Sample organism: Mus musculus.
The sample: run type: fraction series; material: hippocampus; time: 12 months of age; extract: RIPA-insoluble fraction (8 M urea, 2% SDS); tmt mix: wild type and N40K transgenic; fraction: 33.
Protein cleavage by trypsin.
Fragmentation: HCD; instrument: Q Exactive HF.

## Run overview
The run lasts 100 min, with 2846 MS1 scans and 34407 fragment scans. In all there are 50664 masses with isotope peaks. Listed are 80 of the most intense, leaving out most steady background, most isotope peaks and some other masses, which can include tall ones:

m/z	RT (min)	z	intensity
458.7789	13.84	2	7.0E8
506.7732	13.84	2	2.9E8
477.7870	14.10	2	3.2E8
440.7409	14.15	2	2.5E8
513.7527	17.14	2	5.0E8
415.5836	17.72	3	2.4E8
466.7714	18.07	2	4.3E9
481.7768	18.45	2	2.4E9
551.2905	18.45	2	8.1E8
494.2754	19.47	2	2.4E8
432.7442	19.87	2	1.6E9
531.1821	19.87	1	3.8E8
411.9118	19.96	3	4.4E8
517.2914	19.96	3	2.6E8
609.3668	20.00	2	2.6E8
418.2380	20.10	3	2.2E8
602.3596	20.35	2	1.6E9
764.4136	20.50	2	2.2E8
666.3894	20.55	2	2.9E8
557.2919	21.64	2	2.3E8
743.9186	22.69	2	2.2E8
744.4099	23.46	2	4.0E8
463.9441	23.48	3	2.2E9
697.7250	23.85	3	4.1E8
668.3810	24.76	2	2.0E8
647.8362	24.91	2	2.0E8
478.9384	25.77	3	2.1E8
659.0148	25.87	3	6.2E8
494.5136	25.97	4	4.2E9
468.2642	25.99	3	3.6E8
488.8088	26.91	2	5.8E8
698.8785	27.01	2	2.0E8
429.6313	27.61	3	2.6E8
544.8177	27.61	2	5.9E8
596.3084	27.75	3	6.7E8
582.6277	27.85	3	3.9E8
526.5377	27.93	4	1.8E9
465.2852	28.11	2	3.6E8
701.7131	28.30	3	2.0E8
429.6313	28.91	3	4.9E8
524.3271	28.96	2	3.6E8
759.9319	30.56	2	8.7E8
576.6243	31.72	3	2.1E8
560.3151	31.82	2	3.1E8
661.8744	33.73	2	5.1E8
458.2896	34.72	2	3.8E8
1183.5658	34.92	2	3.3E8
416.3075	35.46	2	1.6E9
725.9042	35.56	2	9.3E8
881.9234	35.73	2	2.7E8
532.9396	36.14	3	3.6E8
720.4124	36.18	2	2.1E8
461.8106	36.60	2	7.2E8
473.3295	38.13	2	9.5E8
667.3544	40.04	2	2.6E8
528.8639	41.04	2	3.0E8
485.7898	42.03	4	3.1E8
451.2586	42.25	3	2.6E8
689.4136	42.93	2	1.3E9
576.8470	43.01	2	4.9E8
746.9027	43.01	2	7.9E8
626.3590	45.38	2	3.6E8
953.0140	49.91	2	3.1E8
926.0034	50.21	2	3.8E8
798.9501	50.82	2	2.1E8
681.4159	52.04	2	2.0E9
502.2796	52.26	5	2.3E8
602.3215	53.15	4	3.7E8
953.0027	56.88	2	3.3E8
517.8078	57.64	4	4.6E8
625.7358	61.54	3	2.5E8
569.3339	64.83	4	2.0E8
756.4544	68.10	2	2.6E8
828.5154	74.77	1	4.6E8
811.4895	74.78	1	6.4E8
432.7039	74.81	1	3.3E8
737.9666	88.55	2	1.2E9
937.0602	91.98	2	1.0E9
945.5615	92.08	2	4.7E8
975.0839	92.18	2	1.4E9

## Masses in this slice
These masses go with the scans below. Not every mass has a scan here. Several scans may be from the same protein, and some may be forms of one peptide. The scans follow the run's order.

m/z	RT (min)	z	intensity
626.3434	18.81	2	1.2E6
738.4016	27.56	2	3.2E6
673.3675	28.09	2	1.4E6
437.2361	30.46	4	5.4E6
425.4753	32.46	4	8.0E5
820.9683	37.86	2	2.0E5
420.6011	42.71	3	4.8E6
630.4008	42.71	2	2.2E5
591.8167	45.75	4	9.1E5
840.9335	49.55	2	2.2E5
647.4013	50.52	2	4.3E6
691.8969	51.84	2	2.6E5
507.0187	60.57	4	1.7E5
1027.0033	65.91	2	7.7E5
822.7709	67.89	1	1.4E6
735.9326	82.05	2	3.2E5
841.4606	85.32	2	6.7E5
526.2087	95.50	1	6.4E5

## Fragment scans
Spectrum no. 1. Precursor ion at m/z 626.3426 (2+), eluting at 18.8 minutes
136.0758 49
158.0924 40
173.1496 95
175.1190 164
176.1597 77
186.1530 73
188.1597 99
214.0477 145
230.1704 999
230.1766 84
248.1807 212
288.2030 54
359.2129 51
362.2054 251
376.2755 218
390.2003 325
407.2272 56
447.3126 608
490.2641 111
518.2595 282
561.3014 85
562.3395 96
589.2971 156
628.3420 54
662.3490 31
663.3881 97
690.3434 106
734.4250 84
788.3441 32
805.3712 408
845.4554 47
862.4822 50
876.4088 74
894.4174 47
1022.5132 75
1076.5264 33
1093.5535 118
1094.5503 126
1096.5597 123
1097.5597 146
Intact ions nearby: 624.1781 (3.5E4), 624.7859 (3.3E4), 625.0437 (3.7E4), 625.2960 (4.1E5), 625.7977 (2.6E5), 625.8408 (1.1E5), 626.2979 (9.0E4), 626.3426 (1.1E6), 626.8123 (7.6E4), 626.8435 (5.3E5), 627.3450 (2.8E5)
First choice: (tmt)-C(cam)QATDAK(tmt)
Match confidence: secure, 99%
Also possible: nothing close
From: Neural cell adhesion molecule 2 (Ncam2, O35136)
Assigned peaks:
230.1704	whole tag
447.3126	y2
805.3712	b5
390.2003	b1
518.2595	b2
362.2054	a1
376.2755	y1
589.2971	b3
490.2641	a2
690.3434	b4
663.3881	y4
562.3395	y3
561.3014	a3
734.4250	y5
876.4088	b6
862.4822	y6
845.4554	y6-NH3
788.3441	b5-NH3
662.3490	a4

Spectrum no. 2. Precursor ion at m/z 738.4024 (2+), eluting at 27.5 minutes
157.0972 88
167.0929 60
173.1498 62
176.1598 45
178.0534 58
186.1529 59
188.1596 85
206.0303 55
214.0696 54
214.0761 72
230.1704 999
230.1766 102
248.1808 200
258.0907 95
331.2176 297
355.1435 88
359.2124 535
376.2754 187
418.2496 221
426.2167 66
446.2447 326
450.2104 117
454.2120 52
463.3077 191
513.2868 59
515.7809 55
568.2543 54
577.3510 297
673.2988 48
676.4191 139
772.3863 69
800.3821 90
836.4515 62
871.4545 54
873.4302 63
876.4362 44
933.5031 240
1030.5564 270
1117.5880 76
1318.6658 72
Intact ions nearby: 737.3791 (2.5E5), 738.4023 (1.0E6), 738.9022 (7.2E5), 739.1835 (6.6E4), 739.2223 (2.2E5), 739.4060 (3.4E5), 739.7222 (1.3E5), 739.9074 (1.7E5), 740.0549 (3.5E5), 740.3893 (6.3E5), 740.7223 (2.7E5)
First choice: (tmt)-ESPPC(cam)VNSK(tmt)
Match confidence: secure, 99%
Also possible: nothing close
From: Calcium uptake protein 1, mitochondrial (Micu1, Q8VCX5)
Assigned peaks:
230.1704	whole tag
359.2124	b1
446.2447	b2
331.2176	a1
577.3510	y3
1030.5564	y7
933.5031	y6
418.2496	a2
463.3077	y2
376.2754	y1
676.4191	y4
258.0907	internal PC(cam)
800.3821	b5
355.1435	internal PPC(cam)
1117.5880	y8
772.3863	a5
836.4515	y5
515.7809	y7 2+
568.2543	internal PPC(cam)VN
454.2120	internal PPC(cam)V

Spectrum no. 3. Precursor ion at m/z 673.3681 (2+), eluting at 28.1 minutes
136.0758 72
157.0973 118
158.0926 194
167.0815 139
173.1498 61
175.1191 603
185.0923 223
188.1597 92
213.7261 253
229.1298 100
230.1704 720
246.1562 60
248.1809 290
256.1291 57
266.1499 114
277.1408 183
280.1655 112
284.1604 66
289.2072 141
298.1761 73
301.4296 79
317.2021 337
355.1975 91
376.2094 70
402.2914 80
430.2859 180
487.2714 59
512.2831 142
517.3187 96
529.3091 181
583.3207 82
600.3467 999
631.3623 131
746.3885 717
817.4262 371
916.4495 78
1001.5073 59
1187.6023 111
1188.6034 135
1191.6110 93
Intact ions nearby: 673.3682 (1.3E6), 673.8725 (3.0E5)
First choice: (tmt)-SLSNDAPSVAR
Match confidence: secure, 99%
Also possible: nothing close
From: A-kinase anchor protein 6 (Akap6, Q2VEB4)
Assigned peaks:
600.3467	y6
230.1704	whole tag
746.3885	b5
175.1191	y1
817.4262	b6
317.2021	b1
185.0923	internal PS
158.0926	y1-NH3
529.3091	y5
430.2859	b2
512.2831	y5-NH3
289.2072	a1
167.0815	internal PS-H2O
631.3623	b4
157.0973	internal PS-CO
266.1499	internal PSV-H2O
229.1298	y2-NH3
517.3187	b3
355.1975	internal APSV
583.3207	y6-NH3
402.2914	a2
916.4495	y9
284.1604	internal PSV
246.1562	y2
1001.5073	b8
256.1291	internal APS

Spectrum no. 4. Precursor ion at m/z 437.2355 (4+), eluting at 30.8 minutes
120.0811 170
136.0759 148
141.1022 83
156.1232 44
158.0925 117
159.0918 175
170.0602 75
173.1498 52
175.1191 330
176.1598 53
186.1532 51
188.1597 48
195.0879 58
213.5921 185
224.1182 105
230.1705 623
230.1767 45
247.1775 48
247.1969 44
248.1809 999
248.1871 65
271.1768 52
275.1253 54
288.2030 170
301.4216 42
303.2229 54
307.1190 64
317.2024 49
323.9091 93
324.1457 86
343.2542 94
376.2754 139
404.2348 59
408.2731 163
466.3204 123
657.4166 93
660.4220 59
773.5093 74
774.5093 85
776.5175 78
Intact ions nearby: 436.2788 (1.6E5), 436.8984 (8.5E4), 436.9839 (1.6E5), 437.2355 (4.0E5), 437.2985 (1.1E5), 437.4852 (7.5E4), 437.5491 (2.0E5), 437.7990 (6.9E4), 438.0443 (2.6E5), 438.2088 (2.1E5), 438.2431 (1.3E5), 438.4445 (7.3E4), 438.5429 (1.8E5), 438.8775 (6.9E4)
First choice: unknown

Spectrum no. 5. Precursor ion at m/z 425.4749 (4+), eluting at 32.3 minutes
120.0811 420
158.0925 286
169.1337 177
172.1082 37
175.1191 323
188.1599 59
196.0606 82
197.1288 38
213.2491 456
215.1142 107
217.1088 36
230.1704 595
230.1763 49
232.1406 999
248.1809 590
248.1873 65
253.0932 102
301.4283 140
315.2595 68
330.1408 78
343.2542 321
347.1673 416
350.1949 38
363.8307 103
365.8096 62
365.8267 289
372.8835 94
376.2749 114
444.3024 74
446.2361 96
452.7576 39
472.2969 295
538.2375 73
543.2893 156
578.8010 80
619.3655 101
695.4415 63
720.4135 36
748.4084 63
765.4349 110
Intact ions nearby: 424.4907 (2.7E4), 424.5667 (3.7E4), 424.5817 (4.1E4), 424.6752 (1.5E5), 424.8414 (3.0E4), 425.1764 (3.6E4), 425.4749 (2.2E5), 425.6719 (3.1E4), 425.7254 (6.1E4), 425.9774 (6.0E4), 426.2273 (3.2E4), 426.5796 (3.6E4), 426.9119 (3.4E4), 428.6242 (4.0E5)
First choice: (tmt)-LEFERHDPVDGR
Match confidence: secure, 99%
Also possible: nothing close
From: Calcium uptake protein 1, mitochondrial (Micu1, Q8VCX5)
Assigned peaks:
232.1406	y2
230.1704	whole tag
120.0811	immonium F
347.1673	y3
175.1191	y1
343.2542	b1
472.2969	b2
158.0925	y1-NH3
169.1337	internal PV-CO
543.2893	y5
215.1142	y2-NH3
253.0932	internal HD
619.3655	b3
446.2361	y4
578.8010	b7 2+
330.1408	y3-NH3
444.3024	a2
538.2375	internal ERHD
315.2595	a1
748.4084	b4
452.7576	b5 2+
197.1288	internal PV
720.4135	a4

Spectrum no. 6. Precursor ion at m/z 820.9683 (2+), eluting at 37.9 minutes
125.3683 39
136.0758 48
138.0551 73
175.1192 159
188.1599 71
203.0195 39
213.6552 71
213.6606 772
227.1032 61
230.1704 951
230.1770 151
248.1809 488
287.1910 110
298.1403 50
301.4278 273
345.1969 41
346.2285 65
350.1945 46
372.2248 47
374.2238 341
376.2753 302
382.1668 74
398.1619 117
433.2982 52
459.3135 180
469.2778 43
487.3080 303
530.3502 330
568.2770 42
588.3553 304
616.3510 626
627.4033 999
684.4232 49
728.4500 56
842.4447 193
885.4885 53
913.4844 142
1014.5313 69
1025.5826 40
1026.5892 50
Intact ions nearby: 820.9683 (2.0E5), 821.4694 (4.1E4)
First choice: (tmt)-GSLEPEATPPGK(tmt)
Match confidence: secure, 99%
Also possible: nothing close
From: MPN domain-containing protein (Mpnd, Q3TV65)
Assigned peaks:
627.4033	y4
230.1704	whole tag
616.3510	b4
374.2238	b2
530.3502	y3
588.3553	a4
487.3080	b3
376.2753	y1
842.4447	b6
459.3135	a3
913.4844	b7
287.1910	b1
1014.5313	b8
346.2285	a2
227.1032	internal EP
728.4500	y5
885.4885	a7
433.2982	y2
298.1403	internal PEA
1026.5892	y8 iso1
1025.5826	y8

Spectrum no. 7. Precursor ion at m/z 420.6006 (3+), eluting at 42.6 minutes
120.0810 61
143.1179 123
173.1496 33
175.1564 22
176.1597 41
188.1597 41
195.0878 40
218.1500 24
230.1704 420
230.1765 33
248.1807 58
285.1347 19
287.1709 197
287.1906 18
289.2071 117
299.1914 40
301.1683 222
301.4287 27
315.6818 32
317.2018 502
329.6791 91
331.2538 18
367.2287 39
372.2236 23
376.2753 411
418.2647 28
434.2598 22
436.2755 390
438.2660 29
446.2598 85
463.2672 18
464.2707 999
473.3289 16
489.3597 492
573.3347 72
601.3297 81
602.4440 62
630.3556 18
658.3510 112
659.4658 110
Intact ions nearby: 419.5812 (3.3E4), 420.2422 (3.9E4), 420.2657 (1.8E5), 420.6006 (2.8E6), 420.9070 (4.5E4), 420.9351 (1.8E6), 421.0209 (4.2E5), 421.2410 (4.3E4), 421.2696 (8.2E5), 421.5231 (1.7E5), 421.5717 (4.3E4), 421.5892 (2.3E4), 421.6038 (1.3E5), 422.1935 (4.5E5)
First choice: (tmt)-SFHGILK(tmt)
Match confidence: secure, 99%
Also possible: nothing close
From: PH and SEC7 domain-containing protein 1 (Psd, Q5DTT2)
Assigned peaks:
464.2707	b2
317.2018	b1
489.3597	y2
230.1704	whole tag
376.2753	y1
436.2755	a2
301.1683	b3 2+
289.2071	a1
658.3510	b4
659.4658	y4
329.6791	b4 2+
446.2598	b2-H2O
601.3297	b3
573.3347	a3
602.4440	y3
120.0810	immonium F
195.0878	internal HG
285.1347	internal FH
630.3556	a4

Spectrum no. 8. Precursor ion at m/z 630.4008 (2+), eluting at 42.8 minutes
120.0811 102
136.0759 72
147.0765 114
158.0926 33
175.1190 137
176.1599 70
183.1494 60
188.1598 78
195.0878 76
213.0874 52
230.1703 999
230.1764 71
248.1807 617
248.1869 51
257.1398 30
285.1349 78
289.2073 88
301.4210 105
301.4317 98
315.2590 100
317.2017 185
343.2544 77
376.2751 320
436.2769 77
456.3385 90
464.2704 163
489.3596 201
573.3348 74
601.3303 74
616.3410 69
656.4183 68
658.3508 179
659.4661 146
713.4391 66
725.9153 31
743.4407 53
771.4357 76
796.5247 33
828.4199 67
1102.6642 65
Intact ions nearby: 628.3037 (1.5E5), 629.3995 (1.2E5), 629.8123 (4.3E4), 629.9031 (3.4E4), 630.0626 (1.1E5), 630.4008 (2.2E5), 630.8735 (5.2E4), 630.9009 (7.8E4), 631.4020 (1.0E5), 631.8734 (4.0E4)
Same neutral mass as scan 7, in a different charge state and at about the same time. Shared peaks include that scan's b1, b2, b3, b4, y1, y2 and y4.
First choice: (tmt)-SFHGILK(tmt)
Match confidence: secure, 99%
Also possible: nothing close
From: PH and SEC7 domain-containing protein 1 (Psd, Q5DTT2)
Assigned peaks:
230.1703	whole tag
376.2751	y1
489.3596	y2
317.2017	b1
658.3508	b4
464.2704	b2
659.4661	y4
120.0811	immonium F
289.2073	a1
436.2769	a2
771.4357	b5
601.3303	b3
573.3348	a3
743.4407	a5
796.5247	y5

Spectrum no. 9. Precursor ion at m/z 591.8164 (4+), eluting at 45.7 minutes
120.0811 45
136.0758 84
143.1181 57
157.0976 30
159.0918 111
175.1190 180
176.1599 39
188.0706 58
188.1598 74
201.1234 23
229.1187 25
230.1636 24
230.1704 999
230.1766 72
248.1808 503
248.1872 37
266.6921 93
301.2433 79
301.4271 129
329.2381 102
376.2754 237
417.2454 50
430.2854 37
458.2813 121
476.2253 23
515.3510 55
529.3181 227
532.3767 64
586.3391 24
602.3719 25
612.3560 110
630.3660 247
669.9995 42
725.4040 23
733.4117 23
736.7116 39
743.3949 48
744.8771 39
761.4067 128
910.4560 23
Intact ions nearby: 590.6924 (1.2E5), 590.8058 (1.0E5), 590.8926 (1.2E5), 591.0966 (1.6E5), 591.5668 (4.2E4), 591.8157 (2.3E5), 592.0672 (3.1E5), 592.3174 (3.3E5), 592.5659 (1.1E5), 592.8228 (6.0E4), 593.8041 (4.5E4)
First choice: (tmt)-VEATMVEQREEWDRK(tmt)
Match confidence: secure, 99%
Also possible: nothing close
From: Small ribosomal subunit protein uS5m (Mrps5, Q99N87)
Assigned peaks:
230.1704	whole tag
630.3660	b4
376.2754	y1
529.3181	b3
761.4067	b5
458.2813	b2
159.0918	immonium W
612.3560	b4-H2O
329.2381	b1
266.6921	y2 2+
301.2433	a1
532.3767	y2
515.3510	y2-NH3
417.2454	y4 2+
743.3949	b5-H2O
430.2854	a2
602.3719	a4
733.4117	a5

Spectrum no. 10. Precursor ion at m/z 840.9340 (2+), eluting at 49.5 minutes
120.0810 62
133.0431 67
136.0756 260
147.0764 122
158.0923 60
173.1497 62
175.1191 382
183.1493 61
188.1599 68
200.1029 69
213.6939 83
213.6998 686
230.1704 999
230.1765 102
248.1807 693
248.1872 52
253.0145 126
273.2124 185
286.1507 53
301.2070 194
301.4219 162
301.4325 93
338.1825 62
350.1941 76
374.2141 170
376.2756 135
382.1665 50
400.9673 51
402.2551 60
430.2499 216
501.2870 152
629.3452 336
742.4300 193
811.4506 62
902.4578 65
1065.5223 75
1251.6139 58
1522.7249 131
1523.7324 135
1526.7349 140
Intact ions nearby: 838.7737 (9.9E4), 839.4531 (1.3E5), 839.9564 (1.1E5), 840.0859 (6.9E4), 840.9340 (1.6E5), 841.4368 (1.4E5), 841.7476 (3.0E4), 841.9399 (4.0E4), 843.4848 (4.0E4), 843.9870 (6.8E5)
First choice: (tmt)-AEAQLC(cam)YLEAQR
Match confidence: secure, 99%
Also possible: nothing close
From: A-kinase anchor protein 6 (Akap6, Q2VEB4)
Assigned peaks:
230.1704	whole tag
175.1191	y1
629.3452	b4
136.0756	immonium Y
430.2499	b2
301.2070	b1
742.4300	b5
273.2124	a1
374.2141	y3
501.2870	b3
1065.5223	b7
133.0431	immonium C(cam)
902.4578	b6
158.0923	y1-NH3
402.2551	a2
1251.6139	y10
286.1507	y2-NH3

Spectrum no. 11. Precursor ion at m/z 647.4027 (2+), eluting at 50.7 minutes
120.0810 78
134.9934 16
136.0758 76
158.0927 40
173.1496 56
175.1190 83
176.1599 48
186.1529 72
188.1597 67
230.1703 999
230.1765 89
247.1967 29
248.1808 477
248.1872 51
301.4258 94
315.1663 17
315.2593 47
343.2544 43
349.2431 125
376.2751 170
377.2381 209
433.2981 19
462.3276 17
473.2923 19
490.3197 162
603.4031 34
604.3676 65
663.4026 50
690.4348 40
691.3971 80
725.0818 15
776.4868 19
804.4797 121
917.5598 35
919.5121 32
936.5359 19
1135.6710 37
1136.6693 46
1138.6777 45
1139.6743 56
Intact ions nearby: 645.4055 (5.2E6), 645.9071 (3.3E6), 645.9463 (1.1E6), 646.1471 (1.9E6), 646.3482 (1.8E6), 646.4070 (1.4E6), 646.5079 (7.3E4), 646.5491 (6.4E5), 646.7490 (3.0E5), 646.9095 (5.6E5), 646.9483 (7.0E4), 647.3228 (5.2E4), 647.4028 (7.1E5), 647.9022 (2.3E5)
First choice: (tmt)-FINSINK(tmt)
Match confidence: probable, 85%
Also possible: nothing close
Assigned peaks:
230.1703	whole tag
377.2381	b1
376.2751	y1
490.3197	b2
349.2431	a1
804.4797	b5
691.3971	b4
120.0810	immonium F
604.3676	b3
663.4026	a4
690.4348	y4
917.5598	y6
603.4031	y3
473.2923	y2-NH3
776.4868	a5
315.1663	internal INS
462.3276	a2

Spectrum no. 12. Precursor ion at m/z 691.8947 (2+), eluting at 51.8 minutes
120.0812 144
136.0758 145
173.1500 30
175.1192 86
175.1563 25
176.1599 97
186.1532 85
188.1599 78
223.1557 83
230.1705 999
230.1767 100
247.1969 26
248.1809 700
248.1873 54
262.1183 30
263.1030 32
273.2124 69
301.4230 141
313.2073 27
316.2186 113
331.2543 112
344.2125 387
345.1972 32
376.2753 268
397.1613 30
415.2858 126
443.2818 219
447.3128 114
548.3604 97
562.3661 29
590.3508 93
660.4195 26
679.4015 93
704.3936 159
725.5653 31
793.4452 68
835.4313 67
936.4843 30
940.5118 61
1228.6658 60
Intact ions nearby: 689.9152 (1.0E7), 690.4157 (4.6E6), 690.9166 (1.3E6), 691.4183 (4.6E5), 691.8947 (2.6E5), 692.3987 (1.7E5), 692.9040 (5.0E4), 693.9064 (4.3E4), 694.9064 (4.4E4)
First choice: (tmt)-NVFNMTAK(tmt)
Match confidence: probable, 90%
Also possible: nothing close
From: Small ribosomal subunit protein uS5m (Mrps5, Q99N87)
Assigned peaks:
230.1705	whole tag
344.2125	b1
376.2753	y1
443.2818	b2
704.3936	b4
120.0812	immonium F
415.2858	a2
447.3128	y2
316.2186	a1
548.3604	y3
679.4015	y4
590.3508	b3
793.4452	y5
835.4313	b5
940.5118	y6
936.4843	b6
262.1183	internal FN

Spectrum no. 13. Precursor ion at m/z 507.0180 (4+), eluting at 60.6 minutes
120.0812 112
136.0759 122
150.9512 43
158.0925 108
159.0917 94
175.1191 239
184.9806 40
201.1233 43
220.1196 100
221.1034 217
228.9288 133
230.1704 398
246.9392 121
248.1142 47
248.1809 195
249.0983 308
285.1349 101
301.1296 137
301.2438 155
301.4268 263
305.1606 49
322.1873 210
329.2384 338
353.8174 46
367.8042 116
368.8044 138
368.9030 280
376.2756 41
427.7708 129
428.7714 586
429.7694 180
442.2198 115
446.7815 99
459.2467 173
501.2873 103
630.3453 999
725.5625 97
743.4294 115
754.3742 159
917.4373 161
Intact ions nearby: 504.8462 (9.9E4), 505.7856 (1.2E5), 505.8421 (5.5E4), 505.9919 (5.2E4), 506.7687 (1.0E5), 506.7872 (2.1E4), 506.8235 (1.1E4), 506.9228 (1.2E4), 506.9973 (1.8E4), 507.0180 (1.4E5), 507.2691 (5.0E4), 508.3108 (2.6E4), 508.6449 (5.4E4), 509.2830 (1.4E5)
First choice: (tmt)-VWDIVQHYGTHHFR at M+1
Match confidence: secure, 98%
Also possible: nothing close
From: Transducin beta-like protein 3 (Tbl3, Q8C4J7)
Assigned peaks:
630.3453	b3
230.1704	whole tag
329.2384	b1
175.1191	y1
322.1873	y2
459.2467	y3
917.4373	y7
754.3742	y6
301.2438	a1
301.1296	internal HY
136.0759	immonium Y
442.2198	y3-NH3
743.4294	b4
120.0812	immonium F
158.0925	y1-NH3
285.1349	internal HF
159.0917	immonium W
305.1606	y2-NH3

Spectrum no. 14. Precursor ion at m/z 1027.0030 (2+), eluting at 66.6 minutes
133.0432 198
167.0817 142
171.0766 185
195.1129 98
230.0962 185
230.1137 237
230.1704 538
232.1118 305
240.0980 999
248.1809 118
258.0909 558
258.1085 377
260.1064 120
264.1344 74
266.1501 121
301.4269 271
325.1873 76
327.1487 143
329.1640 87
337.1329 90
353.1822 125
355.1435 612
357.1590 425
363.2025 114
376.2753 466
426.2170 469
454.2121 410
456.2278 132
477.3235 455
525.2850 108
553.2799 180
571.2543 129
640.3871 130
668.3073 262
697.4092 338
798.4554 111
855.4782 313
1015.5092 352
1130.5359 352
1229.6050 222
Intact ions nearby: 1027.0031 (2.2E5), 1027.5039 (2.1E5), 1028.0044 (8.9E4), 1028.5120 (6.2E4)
First choice: (ac)-AGSLPPC(cam)VVDC(cam)GTGYTK(tmt)
Match confidence: secure, 99%
Also possible: nothing close
From: Actin-related protein 3B (Actr3b, Q641P0)
Assigned peaks:
240.0980	b3-H2O
355.1435	internal PPC(cam)
258.0909	internal PC(cam)
230.1704	whole tag
376.2753	y1
477.3235	y2
357.1590	internal PC(cam)V
454.2121	internal PPC(cam)V
258.1085	b3
1015.5092	y7
1130.5359	y8
697.4092	y4
855.4782	y6
232.1118	internal C(cam)V-CO
668.3073	internal PPC(cam)VVD
230.1137	a3
1229.6050	y9
133.0432	immonium C(cam)
230.0962	internal PC(cam)-CO
171.0766	b2
553.2799	internal PPC(cam)VV
456.2278	internal PC(cam)VV
640.3871	y3
571.2543	internal PC(cam)VVD
353.1822	b4-H2O
260.1064	internal C(cam)V
798.4554	y5
195.1129	internal PP

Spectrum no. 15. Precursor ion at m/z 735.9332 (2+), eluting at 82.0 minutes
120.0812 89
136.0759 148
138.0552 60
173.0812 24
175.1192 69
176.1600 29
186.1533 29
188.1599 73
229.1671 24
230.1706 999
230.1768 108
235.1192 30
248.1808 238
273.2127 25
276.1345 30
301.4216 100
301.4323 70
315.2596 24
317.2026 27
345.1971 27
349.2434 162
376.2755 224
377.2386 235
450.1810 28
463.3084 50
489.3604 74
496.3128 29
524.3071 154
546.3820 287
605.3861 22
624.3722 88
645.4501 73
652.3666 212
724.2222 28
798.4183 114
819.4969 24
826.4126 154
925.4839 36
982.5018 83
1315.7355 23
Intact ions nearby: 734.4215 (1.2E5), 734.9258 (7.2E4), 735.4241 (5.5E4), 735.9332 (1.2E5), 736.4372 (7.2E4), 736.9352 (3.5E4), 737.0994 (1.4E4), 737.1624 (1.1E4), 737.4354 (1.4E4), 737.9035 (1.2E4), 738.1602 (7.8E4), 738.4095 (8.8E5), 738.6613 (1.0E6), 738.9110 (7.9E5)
First choice: unidentified

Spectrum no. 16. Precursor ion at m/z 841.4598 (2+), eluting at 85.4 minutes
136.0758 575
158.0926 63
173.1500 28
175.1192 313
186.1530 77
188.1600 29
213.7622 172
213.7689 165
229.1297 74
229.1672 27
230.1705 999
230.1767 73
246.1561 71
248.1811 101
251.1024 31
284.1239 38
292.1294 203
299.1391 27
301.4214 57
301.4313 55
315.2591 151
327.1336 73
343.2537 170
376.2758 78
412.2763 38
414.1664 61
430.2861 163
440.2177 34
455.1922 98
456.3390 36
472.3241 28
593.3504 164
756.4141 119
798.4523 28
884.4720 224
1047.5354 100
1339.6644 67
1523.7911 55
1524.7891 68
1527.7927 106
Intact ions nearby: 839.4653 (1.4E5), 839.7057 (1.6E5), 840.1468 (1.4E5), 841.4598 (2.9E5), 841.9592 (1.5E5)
First choice: (tmt)-ISYYQYYLIAR
Match confidence: secure, 99%
Also possible: nothing close
From: Long-chain-fatty-acid--CoA ligase ACSBG1 (Acsbg1, Q99PU5)
Assigned peaks:
230.1705	whole tag
136.0758	immonium Y
175.1192	y1
884.4720	b5
292.1294	internal YQ
343.2537	b1
593.3504	b3
430.2861	b2
315.2591	a1
756.4141	b4
1047.5354	b6
455.1922	internal YYQ
229.1297	y2-NH3
327.1336	internal YY
246.1561	y2
1339.6644	y10
158.0926	y1-NH3
414.1664	internal SYY
412.2763	b2-H2O
440.2177	internal YYL
251.1024	internal SY
472.3241	y4
798.4523	y6
299.1391	internal YY-CO

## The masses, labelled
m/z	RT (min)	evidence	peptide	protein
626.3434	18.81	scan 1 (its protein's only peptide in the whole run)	(tmt)-C(cam)QATDAK(tmt)	Ncam2 (rests on one peptide)
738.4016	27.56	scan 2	(tmt)-ESPPC(cam)VNSK(tmt)	Micu1
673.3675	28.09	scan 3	(tmt)-SLSNDAPSVAR	Akap6
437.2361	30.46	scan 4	unassigned	-
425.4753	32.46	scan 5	(tmt)-LEFERHDPVDGR	Micu1
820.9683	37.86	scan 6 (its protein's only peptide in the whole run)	(tmt)-GSLEPEATPPGK(tmt)	Mpnd (rests on one peptide)
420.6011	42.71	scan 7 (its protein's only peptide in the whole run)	(tmt)-SFHGILK(tmt)	Psd (rests on one peptide)
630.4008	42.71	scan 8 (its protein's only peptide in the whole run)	(tmt)-SFHGILK(tmt)	Psd (rests on one peptide)
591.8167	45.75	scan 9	(tmt)-VEATMVEQREEWDRK(tmt)	Mrps5
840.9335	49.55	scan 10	(tmt)-AEAQLC(cam)YLEAQR	Akap6
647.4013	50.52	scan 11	(tmt)-FINSINK(tmt)	-
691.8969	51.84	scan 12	(tmt)-NVFNMTAK(tmt)	Mrps5
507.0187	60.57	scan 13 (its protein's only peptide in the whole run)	(tmt)-VWDIVQHYGTHHFR at M+1	Tbl3 (rests on one peptide)
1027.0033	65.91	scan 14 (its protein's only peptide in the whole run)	(ac)-AGSLPPC(cam)VVDC(cam)GTGYTK(tmt)	Actr3b (rests on one peptide)
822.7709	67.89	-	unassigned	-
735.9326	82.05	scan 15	unassigned	-
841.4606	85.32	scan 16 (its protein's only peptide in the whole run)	(tmt)-ISYYQYYLIAR	Acsbg1 (rests on one peptide)
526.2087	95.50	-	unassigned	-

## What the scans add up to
- Scans 2 and 5: 2 peptides of Calcium uptake protein 1, mitochondrial (Micu1, Q8VCX5). These scans cover residues 58-66 and 312-323 of its 477 residues.
- Scans 3 and 10: 2 peptides of A-kinase anchor protein 6 (Akap6, Q2VEB4). These scans cover residues 909-920 and 1998-2008 of its 2308 residues.
- Scans 9 and 12: 2 peptides of Small ribosomal subunit protein uS5m (Mrps5, Q99N87). These scans cover residues 170-184 and 229-236 of its 432 residues.